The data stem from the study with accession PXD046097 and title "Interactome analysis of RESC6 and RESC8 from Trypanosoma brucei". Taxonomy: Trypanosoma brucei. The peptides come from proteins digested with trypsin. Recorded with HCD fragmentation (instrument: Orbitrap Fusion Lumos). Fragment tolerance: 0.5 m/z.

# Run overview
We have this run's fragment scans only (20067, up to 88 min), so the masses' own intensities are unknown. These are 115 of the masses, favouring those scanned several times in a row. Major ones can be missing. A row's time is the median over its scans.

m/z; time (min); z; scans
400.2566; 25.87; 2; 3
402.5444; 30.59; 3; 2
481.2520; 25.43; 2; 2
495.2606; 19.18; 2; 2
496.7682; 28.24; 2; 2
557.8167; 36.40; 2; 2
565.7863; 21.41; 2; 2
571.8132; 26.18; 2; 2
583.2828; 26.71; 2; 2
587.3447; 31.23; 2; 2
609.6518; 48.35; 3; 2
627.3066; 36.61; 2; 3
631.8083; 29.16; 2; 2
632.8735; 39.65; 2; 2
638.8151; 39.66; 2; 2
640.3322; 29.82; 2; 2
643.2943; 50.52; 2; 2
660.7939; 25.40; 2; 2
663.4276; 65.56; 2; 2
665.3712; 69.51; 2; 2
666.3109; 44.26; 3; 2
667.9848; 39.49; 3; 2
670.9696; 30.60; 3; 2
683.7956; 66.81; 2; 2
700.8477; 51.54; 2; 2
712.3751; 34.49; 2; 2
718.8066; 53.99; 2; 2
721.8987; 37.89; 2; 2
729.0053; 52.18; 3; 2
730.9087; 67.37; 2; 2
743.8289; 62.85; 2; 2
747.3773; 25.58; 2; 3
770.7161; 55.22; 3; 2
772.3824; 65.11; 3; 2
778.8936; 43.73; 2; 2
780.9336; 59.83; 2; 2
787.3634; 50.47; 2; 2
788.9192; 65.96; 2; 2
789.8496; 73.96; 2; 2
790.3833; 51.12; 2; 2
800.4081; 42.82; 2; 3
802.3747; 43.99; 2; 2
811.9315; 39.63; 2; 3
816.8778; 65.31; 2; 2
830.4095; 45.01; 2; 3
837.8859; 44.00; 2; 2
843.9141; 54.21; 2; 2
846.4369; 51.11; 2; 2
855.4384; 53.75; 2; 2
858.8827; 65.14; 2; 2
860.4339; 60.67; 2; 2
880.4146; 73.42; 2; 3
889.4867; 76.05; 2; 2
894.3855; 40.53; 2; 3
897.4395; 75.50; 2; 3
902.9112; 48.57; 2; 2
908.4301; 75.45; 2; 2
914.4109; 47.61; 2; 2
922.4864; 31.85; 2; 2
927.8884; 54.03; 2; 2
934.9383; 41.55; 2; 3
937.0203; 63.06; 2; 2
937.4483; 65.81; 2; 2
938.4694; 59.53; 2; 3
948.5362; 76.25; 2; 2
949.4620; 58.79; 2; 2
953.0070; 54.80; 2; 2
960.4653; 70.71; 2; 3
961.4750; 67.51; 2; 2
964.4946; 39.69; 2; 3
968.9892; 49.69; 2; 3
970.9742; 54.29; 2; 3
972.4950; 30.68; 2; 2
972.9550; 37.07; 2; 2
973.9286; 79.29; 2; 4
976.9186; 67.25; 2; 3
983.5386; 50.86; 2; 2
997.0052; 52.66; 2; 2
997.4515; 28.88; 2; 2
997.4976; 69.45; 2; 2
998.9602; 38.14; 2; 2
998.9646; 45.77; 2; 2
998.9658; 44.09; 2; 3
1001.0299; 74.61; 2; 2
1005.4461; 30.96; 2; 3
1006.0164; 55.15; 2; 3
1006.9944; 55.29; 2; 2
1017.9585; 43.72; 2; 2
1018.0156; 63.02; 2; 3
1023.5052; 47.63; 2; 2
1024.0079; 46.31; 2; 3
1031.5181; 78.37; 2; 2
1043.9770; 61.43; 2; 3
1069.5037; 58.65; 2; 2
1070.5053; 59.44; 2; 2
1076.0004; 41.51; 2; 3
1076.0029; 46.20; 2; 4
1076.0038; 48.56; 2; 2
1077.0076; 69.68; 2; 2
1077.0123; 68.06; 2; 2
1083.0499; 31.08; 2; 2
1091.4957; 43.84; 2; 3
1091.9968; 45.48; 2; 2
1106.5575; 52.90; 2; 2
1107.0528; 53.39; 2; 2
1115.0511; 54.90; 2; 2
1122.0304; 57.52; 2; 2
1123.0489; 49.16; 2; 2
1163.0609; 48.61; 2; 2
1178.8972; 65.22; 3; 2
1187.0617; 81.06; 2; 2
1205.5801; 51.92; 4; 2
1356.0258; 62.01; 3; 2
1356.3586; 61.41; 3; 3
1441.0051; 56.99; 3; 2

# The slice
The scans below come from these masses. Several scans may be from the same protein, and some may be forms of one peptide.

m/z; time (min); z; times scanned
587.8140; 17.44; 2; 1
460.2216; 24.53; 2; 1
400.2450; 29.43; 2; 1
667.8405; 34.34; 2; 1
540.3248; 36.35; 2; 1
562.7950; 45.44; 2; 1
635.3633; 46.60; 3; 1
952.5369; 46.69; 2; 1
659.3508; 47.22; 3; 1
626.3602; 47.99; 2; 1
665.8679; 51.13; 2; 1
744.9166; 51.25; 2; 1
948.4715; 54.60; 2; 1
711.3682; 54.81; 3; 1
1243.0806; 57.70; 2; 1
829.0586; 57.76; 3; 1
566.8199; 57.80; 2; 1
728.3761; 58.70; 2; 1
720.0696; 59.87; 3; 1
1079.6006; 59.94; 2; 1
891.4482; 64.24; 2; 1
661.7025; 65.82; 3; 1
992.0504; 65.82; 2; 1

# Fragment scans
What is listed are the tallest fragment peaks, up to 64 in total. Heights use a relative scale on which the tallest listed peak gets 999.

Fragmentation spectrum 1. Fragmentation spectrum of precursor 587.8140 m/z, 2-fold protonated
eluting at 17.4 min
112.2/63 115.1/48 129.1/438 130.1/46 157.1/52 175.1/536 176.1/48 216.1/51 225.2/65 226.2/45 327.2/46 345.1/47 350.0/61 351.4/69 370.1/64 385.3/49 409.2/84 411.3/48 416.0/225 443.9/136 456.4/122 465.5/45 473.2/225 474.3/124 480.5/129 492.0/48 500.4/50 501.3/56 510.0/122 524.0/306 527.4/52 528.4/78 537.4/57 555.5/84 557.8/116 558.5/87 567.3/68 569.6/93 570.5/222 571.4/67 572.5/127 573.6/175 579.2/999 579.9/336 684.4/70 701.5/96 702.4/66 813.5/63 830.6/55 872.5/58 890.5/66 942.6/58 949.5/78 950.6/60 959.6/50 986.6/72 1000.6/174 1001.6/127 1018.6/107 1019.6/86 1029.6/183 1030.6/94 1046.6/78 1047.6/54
Fragment assignments: 175.1 -> y1 +R; 573.6 -> y4 +ERL; 830.6 -> y6 +QE; 416.0 -> y6^2+; 959.6 -> y7 +E; 480.5 -> y7^2+; 1046.6 -> y8 +S; 524.0 -> y8^2+; 216.1 -> b2 +KS; 345.1 -> b3 +E; 473.2 -> b4 +Q; 1000.6 -> b8; 157.1 -> y1-H2O; 555.5 -> y4-H2O; 684.4 -> y5-H2O; 813.5 -> y6-NH3; 942.6 -> y7-NH3; 1029.6 -> y8-NH3; 327.2 -> b3-H2O; 456.4 -> b4-NH3; 579.2 -> p-H2O^2+; 1001.6 -> b8 isotope; 1030.6 -> y8-NH3 isotope; 1047.6 -> y8 isotope
Rank 1: KSEQEERLR
Estimated confidence: good
Not ruled out: none
Protein: EF-hand domain-containing protein (Tb10.70.3460, Q38BL3)

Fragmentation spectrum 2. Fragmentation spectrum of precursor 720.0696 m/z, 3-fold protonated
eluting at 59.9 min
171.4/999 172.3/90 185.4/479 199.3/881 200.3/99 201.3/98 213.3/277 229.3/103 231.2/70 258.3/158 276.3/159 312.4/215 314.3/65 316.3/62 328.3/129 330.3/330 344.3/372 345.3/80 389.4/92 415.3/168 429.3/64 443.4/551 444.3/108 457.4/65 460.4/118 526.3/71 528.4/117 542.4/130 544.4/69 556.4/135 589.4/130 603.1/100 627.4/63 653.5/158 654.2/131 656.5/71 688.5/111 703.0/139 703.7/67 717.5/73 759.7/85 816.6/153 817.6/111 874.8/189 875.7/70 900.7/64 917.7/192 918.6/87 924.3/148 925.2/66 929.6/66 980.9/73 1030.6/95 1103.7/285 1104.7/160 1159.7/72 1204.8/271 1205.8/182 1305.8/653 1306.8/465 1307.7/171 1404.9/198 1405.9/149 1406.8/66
Fragment assignments: 276.3 -> y2 +EK; 389.4 -> y3 +I; 460.4 -> y4 +A; 589.4 -> y5 +E; 688.5 -> y6 +V; 816.6 -> y7 +K; 917.7 -> y8 +T; 1103.7 -> y10 +GE; 1204.8 -> y11 +T; 603.1 -> y11^2+; 1305.8 -> y12 +T; 653.5 -> y12^2+; 1404.9 -> y13 +V; 703.0 -> y13^2+; 759.7 -> y14^2+ +L; 874.8 -> y16^2+ +DD; 924.3 -> y17^2+ +V; 980.9 -> y18^2+ +I; 654.2 -> y18^3+; 199.3 -> b2 +VV; 312.4 -> b3 +I; 526.3 -> b5 +VD; 528.4 -> b10^2+; 258.3 -> y2-H2O; 443.4 -> y4-NH3; 900.7 -> y8-NH3; 171.4 -> a2; 444.3 -> y4-NH3 isotope; 918.6 -> y8 isotope; 1104.7 -> y10 isotope; 1205.8 -> y11 isotope; 1306.8 -> y12 isotope; 1405.9 -> y13 isotope
Rank 1: VVIVDDLVTTGETKVEAIEK
Estimated confidence: firm
Not ruled out: none
Protein: Orotidine 5'-phosphate decarboxylase (Tb05.6E7.750, Q57U85)

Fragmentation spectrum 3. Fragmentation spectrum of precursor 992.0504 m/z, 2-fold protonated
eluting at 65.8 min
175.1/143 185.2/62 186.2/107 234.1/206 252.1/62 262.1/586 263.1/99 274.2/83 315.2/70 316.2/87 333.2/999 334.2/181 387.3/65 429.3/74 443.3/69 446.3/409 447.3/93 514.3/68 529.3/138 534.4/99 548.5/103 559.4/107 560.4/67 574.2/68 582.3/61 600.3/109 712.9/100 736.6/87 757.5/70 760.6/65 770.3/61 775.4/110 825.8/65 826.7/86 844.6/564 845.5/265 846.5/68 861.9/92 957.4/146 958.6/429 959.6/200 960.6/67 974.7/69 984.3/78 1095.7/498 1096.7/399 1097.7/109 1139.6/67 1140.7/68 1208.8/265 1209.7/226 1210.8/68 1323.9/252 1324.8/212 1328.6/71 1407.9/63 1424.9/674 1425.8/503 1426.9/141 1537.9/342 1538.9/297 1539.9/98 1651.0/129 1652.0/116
Fragment assignments: 175.1 -> y1 +R; 274.2 -> y2 +V; 387.3 -> y3 +L; 534.4 -> y4 +F; 844.6 -> y7 +PNV; 958.6 -> y8 +N; 1095.7 -> y9 +H; 548.5 -> y9^2+; 1208.8 -> y10 +I; 1323.9 -> y11 +D; 1424.9 -> y12 +T; 712.9 -> y12^2+; 1537.9 -> y13 +I; 1651.0 -> y14 +L; 861.9 -> y15^2+ +A; 262.1 -> b2 +NF; 333.2 -> b3 +A; 446.3 -> b4 +L; 559.4 -> b5 +I; 775.4 -> b7 +TD; 1139.6 -> b10 +IHN; 1407.9 -> y12-NH3; 760.6 -> y13-H2O^2+; 315.2 -> b3-H2O; 316.2 -> b3-NH3; 429.3 -> b4-NH3; 757.5 -> b7-H2O; 234.1 -> a2; 447.3 -> b4 isotope; 845.5 -> y7 isotope; 959.6 -> y8 isotope; 1096.7 -> y9 isotope; 1209.7 -> y10 isotope; 1324.8 -> y11 isotope; 1425.8 -> y12 isotope; 1538.9 -> y13 isotope; 1652.0 -> y14 isotope
Rank 1: NFALITDIHNPNVFLVR
Estimated confidence: firm
Not ruled out: none
Protein: Uncharacterized protein (Tb09.160.3260, Q38F77)

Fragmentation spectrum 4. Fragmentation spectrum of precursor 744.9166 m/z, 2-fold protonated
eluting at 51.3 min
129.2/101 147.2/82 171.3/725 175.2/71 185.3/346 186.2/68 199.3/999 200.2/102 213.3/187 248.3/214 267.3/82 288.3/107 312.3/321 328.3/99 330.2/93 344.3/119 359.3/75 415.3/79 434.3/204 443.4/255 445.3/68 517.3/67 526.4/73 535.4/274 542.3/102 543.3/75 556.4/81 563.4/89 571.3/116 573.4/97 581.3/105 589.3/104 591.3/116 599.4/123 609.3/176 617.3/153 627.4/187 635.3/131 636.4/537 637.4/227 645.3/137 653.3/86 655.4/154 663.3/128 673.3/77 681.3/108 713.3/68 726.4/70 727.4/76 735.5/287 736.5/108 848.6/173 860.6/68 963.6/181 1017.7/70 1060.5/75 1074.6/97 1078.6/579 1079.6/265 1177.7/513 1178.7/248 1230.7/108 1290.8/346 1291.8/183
Relative to scan 2, this peptide measures about 669.37 Da lighter. Shared peaks include that scan's b2, b3 and b5. Shifted by that mass: that scan's y7 to 147.2 (y1 here), y8 to 248.3 (y2 here), y10 to 434.3 (y4 here), y11 to 535.4 (y5 here), y12 to 636.4 (y6 here).
Fragment assignments: 147.2 -> y1 +K; 248.3 -> y2 +T; 434.3 -> y4 +GE; 535.4 -> y5 +T; 636.4 -> y6 +T; 735.5 -> y7 +V; 848.6 -> y8 +L; 963.6 -> y9 +D; 1078.6 -> y10 +D; 1177.7 -> y11 +V; 589.3 -> y11^2+; 1290.8 -> y12 +I; 199.3 -> b2 +VV; 312.3 -> b3 +I; 526.4 -> b5 +VD; 129.2 -> y1-H2O; 517.3 -> y5-H2O; 1060.5 -> y10-H2O; 171.3 -> a2; 637.4 -> y6 isotope; 1079.6 -> y10 isotope; 1178.7 -> y11 isotope; 1291.8 -> y12 isotope
Rank 1: VVIVDDLVTTGETK
Estimated confidence: firm
Not ruled out: none
Protein: Orotidine 5'-phosphate decarboxylase (Tb05.6E7.750, Q57U85)

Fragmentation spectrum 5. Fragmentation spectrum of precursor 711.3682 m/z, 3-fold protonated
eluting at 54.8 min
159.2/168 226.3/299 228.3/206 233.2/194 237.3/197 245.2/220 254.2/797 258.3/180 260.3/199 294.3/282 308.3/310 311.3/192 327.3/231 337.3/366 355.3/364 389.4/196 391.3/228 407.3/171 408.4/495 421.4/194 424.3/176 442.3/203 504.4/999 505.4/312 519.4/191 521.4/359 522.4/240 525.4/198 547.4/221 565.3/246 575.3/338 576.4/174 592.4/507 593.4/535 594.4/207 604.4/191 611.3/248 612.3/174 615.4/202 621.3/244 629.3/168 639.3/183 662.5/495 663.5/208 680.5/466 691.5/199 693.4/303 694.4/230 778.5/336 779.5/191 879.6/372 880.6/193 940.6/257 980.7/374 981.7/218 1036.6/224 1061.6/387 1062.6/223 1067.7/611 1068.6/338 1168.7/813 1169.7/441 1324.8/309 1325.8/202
Fragment assignments: 260.3 -> y2 +LK; 407.3 -> y3 +F; 504.4 -> y4 +P; 1061.6 -> y10; 237.3 -> b2 +VH; 308.3 -> b3 +A; 421.4 -> b4 +I; 680.5 -> b7 +TAS; 940.6 -> b9 +PY; 615.4 -> y5-NH3; 662.5 -> b7-H2O; 389.4 -> y3-H2O or b8^2+; 593.4 -> b6 or b12^2+; 505.4 -> y4 isotope; 663.5 -> b7-H2O isotope; 1062.6 -> y10 isotope
Rank 1: VHAITASPYMGGDSLQPFLK
Estimated confidence: firm
Not ruled out: none
Protein: Orotidine 5'-phosphate decarboxylase (Tb05.6E7.750, Q57U85)

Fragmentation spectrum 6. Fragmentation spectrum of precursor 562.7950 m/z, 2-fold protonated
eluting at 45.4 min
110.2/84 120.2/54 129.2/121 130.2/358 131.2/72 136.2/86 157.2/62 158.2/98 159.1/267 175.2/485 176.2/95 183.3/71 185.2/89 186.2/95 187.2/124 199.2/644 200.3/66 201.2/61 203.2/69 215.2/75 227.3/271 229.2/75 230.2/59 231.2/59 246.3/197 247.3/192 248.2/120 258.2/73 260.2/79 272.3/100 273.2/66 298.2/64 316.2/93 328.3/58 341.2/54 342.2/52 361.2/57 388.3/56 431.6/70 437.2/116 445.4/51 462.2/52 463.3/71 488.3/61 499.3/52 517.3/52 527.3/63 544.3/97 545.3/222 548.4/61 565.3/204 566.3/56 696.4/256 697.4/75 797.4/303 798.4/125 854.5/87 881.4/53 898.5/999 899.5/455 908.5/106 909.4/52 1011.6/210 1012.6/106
Fragment assignments: 175.2 -> y1 +R; 437.2 -> y3 +FD; 565.3 -> y4 +Q; 696.4 -> y5 +M; 797.4 -> y6 +T; 898.5 -> y7 +T; 1011.6 -> y8 +L; 227.3 -> b2 +IL; 328.3 -> b3 +T; 157.2 -> y1-H2O; 158.2 -> y1-NH3; 272.3 -> y2-H2O; 548.4 -> y4-NH3; 881.4 -> y7-NH3; 199.2 -> a2; 120.2 -> imm F; 566.3 -> y4 isotope; 697.4 -> y5 isotope; 798.4 -> y6 isotope; 899.5 -> y7 isotope; 1012.6 -> y8 isotope
Rank 1: ILTTMQFDR
Estimated confidence: firm
Not ruled out: none
Protein: Orotidine 5'-phosphate decarboxylase (Tb05.6E7.750, Q57U85)

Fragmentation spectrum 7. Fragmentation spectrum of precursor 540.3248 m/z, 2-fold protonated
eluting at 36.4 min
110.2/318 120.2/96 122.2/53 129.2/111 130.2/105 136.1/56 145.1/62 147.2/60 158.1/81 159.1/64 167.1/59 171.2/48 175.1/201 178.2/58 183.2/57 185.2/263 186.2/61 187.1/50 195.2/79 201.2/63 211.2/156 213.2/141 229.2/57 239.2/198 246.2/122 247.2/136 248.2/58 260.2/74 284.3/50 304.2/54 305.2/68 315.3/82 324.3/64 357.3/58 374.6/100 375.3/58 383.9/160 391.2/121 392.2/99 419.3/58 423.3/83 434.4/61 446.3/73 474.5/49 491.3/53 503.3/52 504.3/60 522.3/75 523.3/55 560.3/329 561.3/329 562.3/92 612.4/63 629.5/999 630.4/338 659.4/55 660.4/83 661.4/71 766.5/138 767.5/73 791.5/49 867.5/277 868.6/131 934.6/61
Fragment assignments: 175.1 -> y1 +R; 419.3 -> y3 +IM; 629.5 -> y5 +PL; 315.3 -> y5^2+; 766.5 -> y6 +H; 383.9 -> y6^2+; 867.5 -> y7 +T; 213.2 -> b2 +LV; 158.1 -> y1-NH3; 612.4 -> y5-NH3; 195.2 -> b2-H2O; 185.2 -> a2; 423.3 -> a4; 110.2 -> imm H; 630.4 -> y5 isotope; 767.5 -> y6 isotope; 868.6 -> y7 isotope
Rank 1: LVTHPLIMR
Estimated confidence: firm
Not ruled out: none
Protein: Orotidine 5'-phosphate decarboxylase (Tb05.6E7.750, Q57U85)

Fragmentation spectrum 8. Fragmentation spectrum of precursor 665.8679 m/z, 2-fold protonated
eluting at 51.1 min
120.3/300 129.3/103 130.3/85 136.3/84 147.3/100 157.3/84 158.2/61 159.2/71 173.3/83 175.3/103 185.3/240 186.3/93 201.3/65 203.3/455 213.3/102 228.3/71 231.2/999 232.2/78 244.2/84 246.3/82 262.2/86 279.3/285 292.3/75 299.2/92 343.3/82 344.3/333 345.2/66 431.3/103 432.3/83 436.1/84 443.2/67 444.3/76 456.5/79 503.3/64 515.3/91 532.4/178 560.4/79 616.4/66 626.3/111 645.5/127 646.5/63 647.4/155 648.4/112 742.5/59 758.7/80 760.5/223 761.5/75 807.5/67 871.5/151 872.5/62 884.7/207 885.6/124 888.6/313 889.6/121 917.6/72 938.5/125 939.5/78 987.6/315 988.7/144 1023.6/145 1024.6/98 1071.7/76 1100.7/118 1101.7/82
Fragment assignments: 147.3 -> y1 +K; 246.3 -> y2 +V; 431.3 -> y4 +NA; 532.4 -> y5 +T; 645.5 -> y6 +I; 760.5 -> y7 +D; 888.6 -> y8 +Q; 987.6 -> y9 +V; 1100.7 -> y10 +I; 231.2 -> b2 +TE; 344.3 -> b3 +I; 443.2 -> b4 +V; 228.3 -> y2-H2O; 299.2 -> y3-H2O; 515.3 -> y5-NH3; 742.5 -> y7-H2O; 871.5 -> y8-NH3; 203.3 -> a2; 646.5 -> y6 isotope; 761.5 -> y7 isotope; 889.6 -> y8 isotope; 988.7 -> y9 isotope; 1101.7 -> y10 isotope
Rank 1: TEIVQDITNAVK
Estimated confidence: firm
Not ruled out: none
Protein: Uncharacterized protein (Tb11.01.1170, Q383Y9)

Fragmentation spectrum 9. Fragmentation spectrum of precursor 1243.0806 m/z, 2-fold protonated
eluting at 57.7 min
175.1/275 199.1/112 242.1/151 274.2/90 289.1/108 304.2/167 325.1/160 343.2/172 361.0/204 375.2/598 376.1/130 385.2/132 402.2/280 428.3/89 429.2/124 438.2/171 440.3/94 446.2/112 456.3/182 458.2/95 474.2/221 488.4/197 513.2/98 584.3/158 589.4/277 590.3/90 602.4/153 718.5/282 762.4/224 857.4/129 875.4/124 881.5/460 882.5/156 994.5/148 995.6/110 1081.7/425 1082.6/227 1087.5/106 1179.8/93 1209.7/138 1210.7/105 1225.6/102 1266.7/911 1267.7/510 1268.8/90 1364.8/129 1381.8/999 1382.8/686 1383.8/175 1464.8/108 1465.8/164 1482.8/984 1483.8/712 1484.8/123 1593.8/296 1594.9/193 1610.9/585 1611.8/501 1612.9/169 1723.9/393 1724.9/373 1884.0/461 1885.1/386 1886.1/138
Fragment assignments: 175.1 -> y1 +R; 304.2 -> y2 +E; 375.2 -> y3 +A; 488.4 -> y4 +I; 589.4 -> y5 +T; 718.5 -> y6 +E; 881.5 -> y7 +Y; 994.5 -> y8 +L; 1081.7 -> y9 +S; 1209.7 -> y10 +Q; 1266.7 -> y11 +G; 1381.8 -> y12 +N[+0.9840]; 1482.8 -> y13 +T; 1610.9 -> y14 +Q; 1723.9 -> y15 +L; 1884.0 -> y16 +C[+57.0215]; 474.2 -> b5; 602.4 -> b6 +Q; 762.4 -> b7 +C[+57.0215]; 875.4 -> b8 +L; 1364.8 -> y12-NH3; 1464.8 -> y13-H2O; 1465.8 -> y13-NH3; 1593.8 -> y14-NH3; 343.2 -> b4-H2O; 456.3 -> b5-H2O; 584.3 -> b6-H2O; 857.4 -> b8-H2O; 1087.5 -> b10-NH3; 446.2 -> a5; 376.1 -> y3 isotope; 590.3 -> y5 isotope; 882.5 -> y7 isotope; 995.6 -> y8 isotope; 1082.6 -> y9 isotope; 1210.7 -> y10 isotope; 1267.7 -> y11 isotope; 1382.8 -> y12 isotope; 1483.8 -> y13 isotope; 1594.9 -> y14-NH3 isotope; 1611.8 -> y14 isotope; 1724.9 -> y15 isotope; 1885.1 -> y16 isotope
Rank 1: GSSELQC[+57.0215]LQTN[+0.9840]GQSLYETIAER
Estimated confidence: good
Not ruled out: GSSELQC[+57.0215]LQTNGQ[+0.9840]SLYETIAER [speculative]
The site of the modification is ambiguous.
Protein: Orotidine 5'-phosphate decarboxylase (Tb05.6E7.750, Q57U85)

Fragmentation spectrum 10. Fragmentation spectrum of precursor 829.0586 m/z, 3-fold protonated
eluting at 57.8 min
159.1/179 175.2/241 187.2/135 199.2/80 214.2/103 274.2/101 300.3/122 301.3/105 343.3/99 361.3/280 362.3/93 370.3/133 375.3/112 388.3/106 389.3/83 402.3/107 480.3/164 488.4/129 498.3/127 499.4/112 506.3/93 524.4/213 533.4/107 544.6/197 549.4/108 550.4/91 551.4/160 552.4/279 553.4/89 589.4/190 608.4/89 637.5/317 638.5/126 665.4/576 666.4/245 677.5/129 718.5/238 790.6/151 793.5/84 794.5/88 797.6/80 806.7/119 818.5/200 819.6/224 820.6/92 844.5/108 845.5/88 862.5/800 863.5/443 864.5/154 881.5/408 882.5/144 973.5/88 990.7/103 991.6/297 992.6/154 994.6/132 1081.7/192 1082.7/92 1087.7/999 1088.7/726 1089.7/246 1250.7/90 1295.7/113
Same neutral mass as scan 9, in a different charge state and at about the same time. Shared peaks include that scan's y1, y3, y4, y5, y6, y7, y8 and y9.
Fragment assignments: 175.2 -> y1 +R; 375.3 -> y3 +AE; 488.4 -> y4 +I; 589.4 -> y5 +T; 718.5 -> y6 +E; 881.5 -> y7 +Y; 994.6 -> y8 +L; 1081.7 -> y9 +S; 862.5 -> y15^2+; 361.3 -> b4; 214.2 -> b3-H2O; 343.3 -> b4-H2O; 990.7 -> b18-H2O^2+; 362.3 -> b4 isotope; 882.5 -> y7 isotope; 1082.7 -> y9 isotope
Rank 1: GSSELQC[+57.0215]LQTN[+0.9840]GQSLYETIAER
Estimated confidence: fair
Not ruled out: GSSELQC[+57.0215]LQTNGQ[+0.9840]SLYETIAER [speculative]; GSSELQC[+57.0215]LQ[+0.9840]TNGQSLYETIAER [speculative]
Protein: Orotidine 5'-phosphate decarboxylase (Tb05.6E7.750, Q57U85)

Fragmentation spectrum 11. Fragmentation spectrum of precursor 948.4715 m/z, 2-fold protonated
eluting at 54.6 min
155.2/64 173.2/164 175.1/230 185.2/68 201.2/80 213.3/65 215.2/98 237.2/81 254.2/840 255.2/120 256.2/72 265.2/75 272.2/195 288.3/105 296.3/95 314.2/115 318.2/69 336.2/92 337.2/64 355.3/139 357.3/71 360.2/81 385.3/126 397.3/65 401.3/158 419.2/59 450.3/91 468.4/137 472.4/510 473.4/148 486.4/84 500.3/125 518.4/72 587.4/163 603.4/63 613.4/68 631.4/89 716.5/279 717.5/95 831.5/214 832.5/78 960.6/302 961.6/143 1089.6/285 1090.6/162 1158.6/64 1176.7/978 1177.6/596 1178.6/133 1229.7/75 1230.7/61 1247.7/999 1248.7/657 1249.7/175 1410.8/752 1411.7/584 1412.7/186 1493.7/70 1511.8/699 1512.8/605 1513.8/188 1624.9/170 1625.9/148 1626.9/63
Fragment assignments: 175.1 -> y1 +R; 288.3 -> y2 +L; 401.3 -> y3 +L; 472.4 -> y4 +A; 587.4 -> y5 +D; 716.5 -> y6 +E; 831.5 -> y7 +D; 960.6 -> y8 +E; 1089.6 -> y9 +E; 1176.7 -> y10 +S; 1247.7 -> y11 +A; 1410.8 -> y12 +Y; 1511.8 -> y13 +T; 1624.9 -> y14 +L; 173.2 -> b2 +AT; 272.2 -> b3 +V; 385.3 -> b4 +L; 486.4 -> b5 +T; 1158.6 -> y10-H2O; 1229.7 -> y11-H2O; 1493.7 -> y13-H2O; 155.2 -> b2-H2O; 254.2 -> b3-H2O; 468.4 -> b5-H2O; 631.4 -> b6-H2O; 357.3 -> a4; 473.4 -> y4 isotope; 717.5 -> y6 isotope; 832.5 -> y7 isotope; 961.6 -> y8 isotope; 1090.6 -> y9 isotope; 1177.6 -> y10 isotope; 1248.7 -> y11 isotope; 1411.7 -> y12 isotope; 1512.8 -> y13 isotope; 1625.9 -> y14 isotope
Rank 1: ATVLTYASEEDEDALLR
Estimated confidence: firm
Not ruled out: none
Protein: Uncharacterized protein (Tb09.160.3260, Q38F77)

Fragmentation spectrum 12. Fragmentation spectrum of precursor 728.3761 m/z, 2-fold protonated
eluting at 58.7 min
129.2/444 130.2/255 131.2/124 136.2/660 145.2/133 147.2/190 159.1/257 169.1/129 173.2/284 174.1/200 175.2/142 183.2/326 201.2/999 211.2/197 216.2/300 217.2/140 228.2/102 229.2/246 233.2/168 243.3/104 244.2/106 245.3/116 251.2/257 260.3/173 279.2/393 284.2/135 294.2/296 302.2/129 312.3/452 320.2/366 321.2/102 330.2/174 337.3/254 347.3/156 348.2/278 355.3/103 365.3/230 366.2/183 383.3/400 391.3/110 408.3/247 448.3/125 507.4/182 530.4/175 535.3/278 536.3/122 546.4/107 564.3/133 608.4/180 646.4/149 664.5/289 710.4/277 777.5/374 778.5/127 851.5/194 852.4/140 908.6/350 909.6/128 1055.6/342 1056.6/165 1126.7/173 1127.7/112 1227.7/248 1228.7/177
Fragment assignments: 260.3 -> y2 +KL; 347.3 -> y3 +S; 448.3 -> y4 +T; 535.3 -> y5 +S; 664.5 -> y6 +E; 777.5 -> y7 +L; 908.6 -> y8 +M; 1055.6 -> y9 +F; 1126.7 -> y10 +A; 1227.7 -> y11 +T; 229.2 -> b2 +EV; 330.2 -> b3 +T; 243.3 -> y2-NH3; 646.4 -> y6-H2O; 211.2 -> b2-H2O; 312.3 -> b3-H2O; 383.3 -> b4-H2O; 530.4 -> b5-H2O; 201.2 -> a2; 302.2 -> a3; 536.3 -> y5 isotope; 778.5 -> y7 isotope; 909.6 -> y8 isotope; 1056.6 -> y9 isotope; 1127.7 -> y10 isotope; 1228.7 -> y11 isotope
Rank 1: EVTAFMLESTSKL
Estimated confidence: firm
Not ruled out: none
Protein: Orotidine 5'-phosphate decarboxylase (Tb05.6E7.750, Q57U85)

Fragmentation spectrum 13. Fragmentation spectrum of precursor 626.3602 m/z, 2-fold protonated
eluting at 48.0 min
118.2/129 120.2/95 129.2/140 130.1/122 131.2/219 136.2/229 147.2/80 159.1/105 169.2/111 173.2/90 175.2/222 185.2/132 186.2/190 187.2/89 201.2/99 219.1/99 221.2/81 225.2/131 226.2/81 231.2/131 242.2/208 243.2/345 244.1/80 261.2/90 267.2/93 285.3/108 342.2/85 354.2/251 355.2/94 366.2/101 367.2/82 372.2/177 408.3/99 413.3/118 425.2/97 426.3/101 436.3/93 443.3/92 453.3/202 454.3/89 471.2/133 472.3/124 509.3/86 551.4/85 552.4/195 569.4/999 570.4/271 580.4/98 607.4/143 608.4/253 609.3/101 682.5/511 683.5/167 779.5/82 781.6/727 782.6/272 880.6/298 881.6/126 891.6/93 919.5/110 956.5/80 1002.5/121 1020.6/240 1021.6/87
Fragment assignments: 175.2 -> y1 +R; 472.3 -> y4 +PLS; 569.4 -> y5 +P; 682.5 -> y6 +L; 781.6 -> y7 +V; 880.6 -> y8 +V; 187.2 -> b2 +EG; 372.2 -> b4 +GQ; 471.2 -> b5 +V; 551.4 -> y5-H2O; 169.2 -> b2-H2O; 354.2 -> b4-H2O; 453.3 -> b5-H2O; 159.1 -> a2; 443.3 -> a5; 552.4 -> b6-H2O or y5-NH3; 782.6 -> y7 isotope; 881.6 -> y8 isotope
Rank 1: EGGQVVLPPLSR
Estimated confidence: firm
Not ruled out: none
Protein: Uncharacterized protein (Tb11.01.1170, Q383Y9)

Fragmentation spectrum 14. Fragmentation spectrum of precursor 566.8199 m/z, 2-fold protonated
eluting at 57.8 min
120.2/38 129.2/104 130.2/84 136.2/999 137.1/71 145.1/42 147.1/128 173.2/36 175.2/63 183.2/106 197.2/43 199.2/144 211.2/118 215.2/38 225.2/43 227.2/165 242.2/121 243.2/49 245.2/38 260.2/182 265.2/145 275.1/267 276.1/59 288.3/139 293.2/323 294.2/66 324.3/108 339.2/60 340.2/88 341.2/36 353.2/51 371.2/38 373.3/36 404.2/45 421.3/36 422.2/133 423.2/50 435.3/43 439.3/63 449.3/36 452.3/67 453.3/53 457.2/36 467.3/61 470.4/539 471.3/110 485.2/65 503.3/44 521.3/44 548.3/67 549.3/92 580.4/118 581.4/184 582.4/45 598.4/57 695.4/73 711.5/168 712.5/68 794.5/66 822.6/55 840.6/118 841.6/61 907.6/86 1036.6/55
Fragment assignments: 147.1 -> y1 +K; 260.2 -> y2 +L; 373.3 -> y3 +I; 470.4 -> y4 +P; 598.4 -> y5 +Q; 711.5 -> y6 +I; 840.6 -> y7 +E; 293.2 -> b2 +[+42.0106]-SY; 422.2 -> b3 +E; 129.2 -> y1-H2O; 242.2 -> y2-H2O; 580.4 -> y5-H2O; 581.4 -> y5-NH3; 822.6 -> y7-H2O; 275.1 -> b2-H2O; 404.2 -> b3-H2O; 265.2 -> a2; 136.2 -> imm Y; 423.2 -> b3 isotope; 471.3 -> y4 isotope; 582.4 -> y5-NH3 isotope; 712.5 -> y6 isotope; 841.6 -> y7 isotope
Rank 1: [+42.0106]-SYEIQPILK
Estimated confidence: firm
Not ruled out: none
Protein: Uncharacterized protein (Tb03.48O8.610, Q582U4)

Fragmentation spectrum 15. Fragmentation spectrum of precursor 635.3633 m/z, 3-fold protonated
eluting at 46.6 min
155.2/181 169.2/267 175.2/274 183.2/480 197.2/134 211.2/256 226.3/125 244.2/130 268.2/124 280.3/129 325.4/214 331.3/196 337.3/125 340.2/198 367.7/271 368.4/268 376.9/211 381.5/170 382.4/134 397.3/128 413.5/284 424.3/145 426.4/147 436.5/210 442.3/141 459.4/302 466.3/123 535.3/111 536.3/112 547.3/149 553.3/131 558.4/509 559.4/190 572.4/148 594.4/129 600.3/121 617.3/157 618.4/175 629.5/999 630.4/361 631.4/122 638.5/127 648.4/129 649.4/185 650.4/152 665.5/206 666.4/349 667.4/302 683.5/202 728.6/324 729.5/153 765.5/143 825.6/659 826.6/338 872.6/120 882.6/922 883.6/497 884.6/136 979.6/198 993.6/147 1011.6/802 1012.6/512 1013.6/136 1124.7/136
Fragment assignments: 175.2 -> y1 +R; 331.3 -> y3 +GV; 459.4 -> y4 +Q; 558.4 -> y5 +V; 629.5 -> y6 +A; 728.6 -> y7 +V; 825.6 -> y8 +P; 413.5 -> y8^2+; 882.6 -> y9 +G; 1011.6 -> y10 +E; 1124.7 -> y11 +I; 683.5 -> b6; 638.5 -> b12^2+; 993.6 -> y10-H2O; 466.3 -> b4-NH3; 553.3 -> b5-NH3; 666.4 -> b6-NH3; 559.4 -> y5 isotope; 630.4 -> y6 isotope; 729.5 -> y7 isotope; 826.6 -> y8 isotope; 883.6 -> y9 isotope; 1012.6 -> y10 isotope
Rank 1: QEKPSIPIEGPVAVQGVR
Estimated confidence: firm
Not ruled out: none
Protein: Uncharacterized protein (Tb03.48O8.610, Q582U4)

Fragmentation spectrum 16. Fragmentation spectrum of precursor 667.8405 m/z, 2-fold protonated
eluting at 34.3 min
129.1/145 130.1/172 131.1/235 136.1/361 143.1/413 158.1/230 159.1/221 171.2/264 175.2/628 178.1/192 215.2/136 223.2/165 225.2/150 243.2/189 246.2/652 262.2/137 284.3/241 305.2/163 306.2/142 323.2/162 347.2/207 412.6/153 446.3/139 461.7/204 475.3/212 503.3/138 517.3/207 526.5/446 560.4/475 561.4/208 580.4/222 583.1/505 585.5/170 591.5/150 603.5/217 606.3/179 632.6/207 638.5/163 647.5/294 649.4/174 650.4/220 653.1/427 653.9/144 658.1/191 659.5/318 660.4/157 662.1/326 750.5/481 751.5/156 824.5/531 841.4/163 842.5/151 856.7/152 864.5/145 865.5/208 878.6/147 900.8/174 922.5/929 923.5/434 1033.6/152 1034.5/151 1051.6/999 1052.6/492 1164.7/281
Fragment assignments: 175.2 -> y1 +R; 347.2 -> y3 +GD; 475.3 -> y4 +K; 603.5 -> y5 +Q; 750.5 -> y6 +F; 865.5 -> y7 +D; 922.5 -> y8 +G; 1051.6 -> y9 +E; 526.5 -> y9^2+; 1164.7 -> y10 +I; 583.1 -> y10^2+; 171.2 -> b2 +GL; 284.3 -> b3 +I; 1033.6 -> y9-H2O; 143.1 -> a2; 751.5 -> y6 isotope; 923.5 -> y8 isotope; 1052.6 -> y9 isotope
Rank 1: GLIEGDFQKGDR
Estimated confidence: firm
Not ruled out: none
Protein: Orotidine 5'-phosphate decarboxylase (Tb05.6E7.750, Q57U85)

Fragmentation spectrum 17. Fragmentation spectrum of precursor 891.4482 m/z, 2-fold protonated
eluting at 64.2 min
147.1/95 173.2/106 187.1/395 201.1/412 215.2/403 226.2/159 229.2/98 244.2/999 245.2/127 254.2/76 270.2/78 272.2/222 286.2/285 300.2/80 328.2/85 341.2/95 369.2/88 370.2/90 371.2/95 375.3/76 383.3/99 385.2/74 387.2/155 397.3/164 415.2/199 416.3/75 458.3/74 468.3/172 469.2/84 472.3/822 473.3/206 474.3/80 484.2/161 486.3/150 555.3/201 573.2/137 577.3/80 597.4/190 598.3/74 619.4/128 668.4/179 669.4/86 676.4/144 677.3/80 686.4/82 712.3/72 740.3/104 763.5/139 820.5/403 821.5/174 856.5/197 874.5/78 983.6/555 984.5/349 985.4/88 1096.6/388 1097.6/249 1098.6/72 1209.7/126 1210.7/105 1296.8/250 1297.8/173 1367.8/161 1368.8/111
Fragment assignments: 147.1 -> y1 +K; 244.2 -> y2 +P; 375.3 -> y3 +M; 472.3 -> y4 +P; 619.4 -> y5 +F; 676.4 -> y6 +G; 763.5 -> y7 +S; 820.5 -> y8 +G; 983.6 -> y9 +Y; 1096.6 -> y10 +I; 1209.7 -> y11 +L; 1296.8 -> y12 +S; 1367.8 -> y13 +A; 215.2 -> b2 +DV; 286.2 -> b3 +A; 415.2 -> b4 +E; 486.3 -> b5 +A; 573.2 -> b6 +S; 686.4 -> b7 +L; 226.2 -> y2-H2O; 397.3 -> b4-H2O; 468.3 -> b5-H2O; 555.3 -> b6-H2O; 668.4 -> b7-H2O; 187.1 -> a2; 387.2 -> a4; 458.3 -> a5; 416.3 -> b4 isotope; 473.3 -> y4 isotope; 669.4 -> b7-H2O isotope; 677.3 -> y6 isotope; 821.5 -> y8 isotope; 984.5 -> y9 isotope; 1097.6 -> y10 isotope; 1210.7 -> y11 isotope; 1297.8 -> y12 isotope; 1368.8 -> y13 isotope
Rank 1: DVAEASLIYGSGFPMPK
Estimated confidence: firm
Not ruled out: none
Protein: 40S ribosomal protein S26 (Tb11.01.0355, Q384J9)

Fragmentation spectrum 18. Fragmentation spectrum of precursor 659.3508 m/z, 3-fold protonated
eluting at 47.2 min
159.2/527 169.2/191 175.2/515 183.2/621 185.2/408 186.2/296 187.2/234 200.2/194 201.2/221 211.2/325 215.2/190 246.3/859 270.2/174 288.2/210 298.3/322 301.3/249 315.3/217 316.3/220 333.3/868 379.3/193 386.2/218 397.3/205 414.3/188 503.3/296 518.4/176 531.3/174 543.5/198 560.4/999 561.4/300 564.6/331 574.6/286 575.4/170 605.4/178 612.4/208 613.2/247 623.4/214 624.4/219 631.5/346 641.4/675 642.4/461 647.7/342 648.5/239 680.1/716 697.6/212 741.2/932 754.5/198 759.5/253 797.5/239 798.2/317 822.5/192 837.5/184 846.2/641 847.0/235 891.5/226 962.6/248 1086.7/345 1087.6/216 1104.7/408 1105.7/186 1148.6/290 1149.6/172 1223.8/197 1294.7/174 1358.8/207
Fragment assignments: 333.3 -> y2 +WK; 759.5 -> y6; 1086.7 -> y9 +GNR; 1223.8 -> y10 +H; 612.4 -> y10^2+; 1294.7 -> y11 +A; 647.7 -> y11^2+; 697.6 -> y12^2+ +V; 741.2 -> y13^2+ +S; 797.5 -> y14^2+ +L; 846.2 -> y15^2+ +P; 564.6 -> y15^3+; 531.3 -> b11^2+; 822.5 -> b16^2+; 315.3 -> y2-H2O; 316.3 -> y2-NH3; 159.2 -> imm W; 1087.6 -> y9 isotope
Rank 1: GDLPLSVAHGNRPTIDWK
Estimated confidence: firm
Not ruled out: none
Protein: Uncharacterized protein (Tb03.48O8.610, Q582U4)

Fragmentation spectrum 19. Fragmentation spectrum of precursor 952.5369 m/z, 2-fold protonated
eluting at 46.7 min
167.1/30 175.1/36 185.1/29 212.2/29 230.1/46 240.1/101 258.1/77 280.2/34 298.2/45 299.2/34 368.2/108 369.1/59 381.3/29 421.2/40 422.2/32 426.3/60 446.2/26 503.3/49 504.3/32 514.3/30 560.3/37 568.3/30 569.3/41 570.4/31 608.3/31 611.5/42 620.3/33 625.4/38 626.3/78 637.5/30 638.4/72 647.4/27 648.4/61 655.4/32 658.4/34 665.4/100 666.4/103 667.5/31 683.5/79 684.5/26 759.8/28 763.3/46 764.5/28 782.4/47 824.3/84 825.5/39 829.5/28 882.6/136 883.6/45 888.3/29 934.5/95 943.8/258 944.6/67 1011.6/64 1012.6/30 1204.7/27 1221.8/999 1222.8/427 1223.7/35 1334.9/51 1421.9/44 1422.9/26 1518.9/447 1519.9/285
Same neutral mass as scan 15, at another charge and at about the same time. Shared peaks include scan 15's b6, y1, y9 and y10.
Fragment assignments: 175.1 -> y1 +R; 882.6 -> y9; 1011.6 -> y10 +E; 1221.8 -> y12 +PI; 1334.9 -> y13 +I; 1421.9 -> y14 +S; 1518.9 -> y15 +P; 824.3 -> y16^2+ +K; 258.1 -> b2 +QE; 570.4 -> b5 +KPS; 683.5 -> b6 +I; 1204.7 -> y12-NH3; 240.1 -> b2-H2O; 368.2 -> b3-H2O; 665.4 -> b6-H2O; 666.4 -> b6-NH3; 230.1 -> a2; 655.4 -> a6; 943.8 -> p-H2O^2+; 667.5 -> b6-NH3 isotope; 684.5 -> b6 isotope; 883.6 -> y9 isotope; 1012.6 -> y10 isotope; 1222.8 -> y12 isotope; 1422.9 -> y14 isotope; 1519.9 -> y15 isotope
Rank 1: QEKPSIPIEGPVAVQGVR
Estimated confidence: firm
Not ruled out: none
Protein: Uncharacterized protein (Tb03.48O8.610, Q582U4)

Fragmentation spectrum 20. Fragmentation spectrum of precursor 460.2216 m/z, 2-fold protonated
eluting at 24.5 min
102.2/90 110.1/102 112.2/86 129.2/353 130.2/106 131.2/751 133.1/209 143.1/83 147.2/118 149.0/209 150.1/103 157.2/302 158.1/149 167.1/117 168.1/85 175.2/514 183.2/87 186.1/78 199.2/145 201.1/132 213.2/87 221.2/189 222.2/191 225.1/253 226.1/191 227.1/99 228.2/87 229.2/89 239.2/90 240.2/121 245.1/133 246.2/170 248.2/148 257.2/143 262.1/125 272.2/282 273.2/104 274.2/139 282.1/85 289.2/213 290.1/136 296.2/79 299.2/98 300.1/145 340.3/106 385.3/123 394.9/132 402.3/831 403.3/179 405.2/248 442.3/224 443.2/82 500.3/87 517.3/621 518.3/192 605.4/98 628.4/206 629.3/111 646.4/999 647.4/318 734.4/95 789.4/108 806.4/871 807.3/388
Fragment assignments: 175.2 -> y1 +R; 289.2 -> y2 +N; 402.3 -> y3 +I; 517.3 -> y4 +D; 646.4 -> y5 +E; 806.4 -> y6 +C[+57.0215]; 274.2 -> b2 +LC[+57.0215]; 157.2 -> y1-H2O; 272.2 -> y2-NH3; 628.4 -> y5-H2O; 789.4 -> y6-NH3; 246.2 -> a2; 385.3 -> b3-H2O or y3-NH3; 500.3 -> b4-H2O or y4-NH3; 647.4 -> y5 isotope; 807.3 -> y6 isotope
Rank 1: LC[+57.0215]EDINR
Estimated confidence: firm
Not ruled out: none
Protein: Orotidine 5'-phosphate decarboxylase (Tb05.6E7.750, Q57U85)

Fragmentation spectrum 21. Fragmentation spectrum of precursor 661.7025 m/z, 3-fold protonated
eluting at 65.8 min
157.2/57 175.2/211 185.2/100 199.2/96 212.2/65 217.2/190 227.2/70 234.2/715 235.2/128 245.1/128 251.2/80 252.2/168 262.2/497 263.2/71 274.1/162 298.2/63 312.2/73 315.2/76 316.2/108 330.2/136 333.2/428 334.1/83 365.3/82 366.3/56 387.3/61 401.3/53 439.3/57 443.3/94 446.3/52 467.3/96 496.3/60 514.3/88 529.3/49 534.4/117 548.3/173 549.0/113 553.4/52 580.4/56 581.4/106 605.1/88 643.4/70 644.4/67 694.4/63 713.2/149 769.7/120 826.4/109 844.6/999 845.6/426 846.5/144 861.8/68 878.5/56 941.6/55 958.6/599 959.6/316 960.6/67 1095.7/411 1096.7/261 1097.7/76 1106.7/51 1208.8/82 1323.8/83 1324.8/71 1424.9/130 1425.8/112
Same neutral mass as scan 3, at another charge and at about the same time. The peaks in common include scan 3's y8, y9, y9^2+, y10, y11, y12, y12^2+ and y15^2+.
Fragment assignments: 175.2 -> y1 +R; 274.1 -> y2 +V; 387.3 -> y3 +L; 534.4 -> y4 +F; 844.6 -> y7 +PNV; 958.6 -> y8 +N; 1095.7 -> y9 +H; 548.3 -> y9^2+; 1208.8 -> y10 +I; 605.1 -> y10^2+; 1323.8 -> y11 +D; 1424.9 -> y12 +T; 713.2 -> y12^2+; 769.7 -> y13^2+ +I; 826.4 -> y14^2+ +L; 861.8 -> y15^2+ +A; 262.2 -> b2 +NF; 333.2 -> b3 +A; 446.3 -> b4 +L; 157.2 -> y1-H2O; 941.6 -> y8-NH3; 245.1 -> b2-NH3; 315.2 -> b3-H2O; 316.2 -> b3-NH3; 643.4 -> b6-NH3; 234.2 -> a2; 845.6 -> y7 isotope; 959.6 -> y8 isotope; 1096.7 -> y9 isotope; 1324.8 -> y11 isotope; 1425.8 -> y12 isotope
Rank 1: NFALITDIHNPNVFLVR
Estimated confidence: firm
Not ruled out: none
Protein: Uncharacterized protein (Tb09.160.3260, Q38F77)

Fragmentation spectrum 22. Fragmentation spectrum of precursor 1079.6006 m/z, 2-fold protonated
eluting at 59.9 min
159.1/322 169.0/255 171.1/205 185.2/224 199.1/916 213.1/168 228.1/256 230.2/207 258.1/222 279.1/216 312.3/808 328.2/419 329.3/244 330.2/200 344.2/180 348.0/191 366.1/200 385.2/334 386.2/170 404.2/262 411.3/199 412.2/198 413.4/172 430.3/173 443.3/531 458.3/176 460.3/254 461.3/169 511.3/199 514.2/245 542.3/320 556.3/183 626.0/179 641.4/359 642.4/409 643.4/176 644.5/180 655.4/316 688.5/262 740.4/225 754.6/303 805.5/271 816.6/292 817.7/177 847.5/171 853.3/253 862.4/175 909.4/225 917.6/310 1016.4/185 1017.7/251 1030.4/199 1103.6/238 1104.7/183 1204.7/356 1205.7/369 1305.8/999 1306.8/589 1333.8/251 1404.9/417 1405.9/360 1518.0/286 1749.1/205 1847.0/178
Same neutral mass as scan 2, at another charge and at about the same time. The peaks in common include that scan's y4, y6, y7, y8, y10, y11, y12 and y13.
Fragment assignments: 460.3 -> y4; 688.5 -> y6 +VE; 816.6 -> y7 +K; 917.6 -> y8 +T; 1103.6 -> y10 +GE; 1204.7 -> y11 +T; 1305.8 -> y12 +T; 1404.9 -> y13 +V; 1518.0 -> y14 +L; 1847.0 -> y17 +VDD; 1030.4 -> y19^2+ +VI; 199.1 -> b2 +VV; 312.3 -> b3 +I; 411.3 -> b4 +V; 641.4 -> b6 +DD; 754.6 -> b7 +L; 258.1 -> y2-H2O; 644.5 -> y12-H2O^2+; 171.1 -> a2; 817.7 -> y7 isotope; 1104.7 -> y10 isotope; 1306.8 -> y12 isotope; 1405.9 -> y13 isotope
Rank 1: VVIVDDLVTTGETKVEAIEK
Estimated confidence: firm
Not ruled out: none
Protein: Orotidine 5'-phosphate decarboxylase (Tb05.6E7.750, Q57U85)

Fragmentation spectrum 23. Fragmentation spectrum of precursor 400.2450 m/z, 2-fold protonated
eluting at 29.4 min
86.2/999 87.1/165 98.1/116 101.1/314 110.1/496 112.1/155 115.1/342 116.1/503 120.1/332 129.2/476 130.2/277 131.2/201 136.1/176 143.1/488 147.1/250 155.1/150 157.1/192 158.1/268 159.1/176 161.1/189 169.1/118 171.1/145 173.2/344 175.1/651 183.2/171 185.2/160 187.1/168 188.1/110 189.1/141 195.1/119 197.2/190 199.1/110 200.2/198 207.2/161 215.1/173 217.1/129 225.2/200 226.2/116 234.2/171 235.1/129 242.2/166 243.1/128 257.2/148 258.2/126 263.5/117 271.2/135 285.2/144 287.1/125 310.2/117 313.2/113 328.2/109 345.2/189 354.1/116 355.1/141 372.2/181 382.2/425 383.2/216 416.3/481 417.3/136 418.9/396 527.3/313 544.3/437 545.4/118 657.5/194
Fragment assignments: 175.1 -> y1 +R; 345.2 -> y3 +GL; 416.3 -> y4 +A; 544.3 -> y5 +Q; 657.5 -> y6 +L; 143.1 -> b2 +AA; 157.1 -> y1-H2O; 158.1 -> y1-NH3; 271.2 -> y2-NH3; 115.1 -> a2; 86.2 -> imm L/I; 417.3 -> y4 isotope; 545.4 -> y5 isotope
Rank 1: AALQAGLR
Estimated confidence: firm
Not ruled out: none
Protein: Orotidine 5'-phosphate decarboxylase (Tb05.6E7.750, Q57U85)

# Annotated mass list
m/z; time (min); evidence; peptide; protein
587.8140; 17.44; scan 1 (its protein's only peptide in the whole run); KSEQEERLR; EF-hand domain-containing protein (Q38BL3) (rests on one peptide)
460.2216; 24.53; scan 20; LC[+57.0215]EDINR; Tb05.6E7.750
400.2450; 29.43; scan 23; AALQAGLR; Tb05.6E7.750
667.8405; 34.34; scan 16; GLIEGDFQKGDR; Tb05.6E7.750
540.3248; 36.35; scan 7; LVTHPLIMR; Tb05.6E7.750
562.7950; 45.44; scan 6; ILTTMQFDR; Tb05.6E7.750
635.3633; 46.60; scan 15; QEKPSIPIEGPVAVQGVR; Tb03.48O8.610
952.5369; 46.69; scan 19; QEKPSIPIEGPVAVQGVR; Tb03.48O8.610
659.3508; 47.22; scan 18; GDLPLSVAHGNRPTIDWK; Tb03.48O8.610
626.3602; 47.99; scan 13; EGGQVVLPPLSR; Uncharacterized protein (Q383Y9)
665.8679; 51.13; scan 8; TEIVQDITNAVK; Uncharacterized protein (Q383Y9)
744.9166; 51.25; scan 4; VVIVDDLVTTGETK; Tb05.6E7.750
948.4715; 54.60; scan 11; ATVLTYASEEDEDALLR; Uncharacterized protein (Q38F77)
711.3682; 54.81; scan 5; VHAITASPYMGGDSLQPFLK; Tb05.6E7.750
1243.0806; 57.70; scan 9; GSSELQC[+57.0215]LQTN[+0.9840]GQSLYETIAER (site uncertain); Tb05.6E7.750
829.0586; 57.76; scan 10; GSSELQC[+57.0215]LQTN[+0.9840]GQSLYETIAER (uncertain); Tb05.6E7.750
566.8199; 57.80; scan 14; [+42.0106]-SYEIQPILK; Tb03.48O8.610
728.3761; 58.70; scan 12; EVTAFMLESTSKL; Tb05.6E7.750
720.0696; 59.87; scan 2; VVIVDDLVTTGETKVEAIEK; Tb05.6E7.750
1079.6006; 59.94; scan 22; VVIVDDLVTTGETKVEAIEK; Tb05.6E7.750
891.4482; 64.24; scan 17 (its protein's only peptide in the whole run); DVAEASLIYGSGFPMPK; 40S ribosomal protein S26 (Q384J9) (rests on one peptide)
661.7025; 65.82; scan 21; NFALITDIHNPNVFLVR; Uncharacterized protein (Q38F77)
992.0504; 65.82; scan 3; NFALITDIHNPNVFLVR; Uncharacterized protein (Q38F77)

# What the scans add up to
- Scans 2, 4, 5, 6, 7, 9, 10, 12, 16, 20, 22 and 23: 10 peptides of Orotidine 5'-phosphate decarboxylase (Tb05.6E7.750, Q57U85). These scans cover residues 107-126, 142-163, 212-219, 246-252, 295-303, 312-320, 357-388 and 446-458 of its 458 residues.
- Scans 3, 11 and 21: 2 peptides of Uncharacterized protein (Tb09.160.3260, Q38F77). These scans cover residues 16-32 and 118-134 of its 495 residues.
- Scans 8 and 13: 2 peptides of Uncharacterized protein (Tb11.01.1170, Q383Y9). These scans cover residues 7-18 and 440-451 of its 887 residues.
- Scans 14, 15, 18 and 19: 3 peptides of Uncharacterized protein (Tb03.48O8.610, Q582U4). These scans cover residues 2-10, 41-58 and 121-138 of its 300 residues.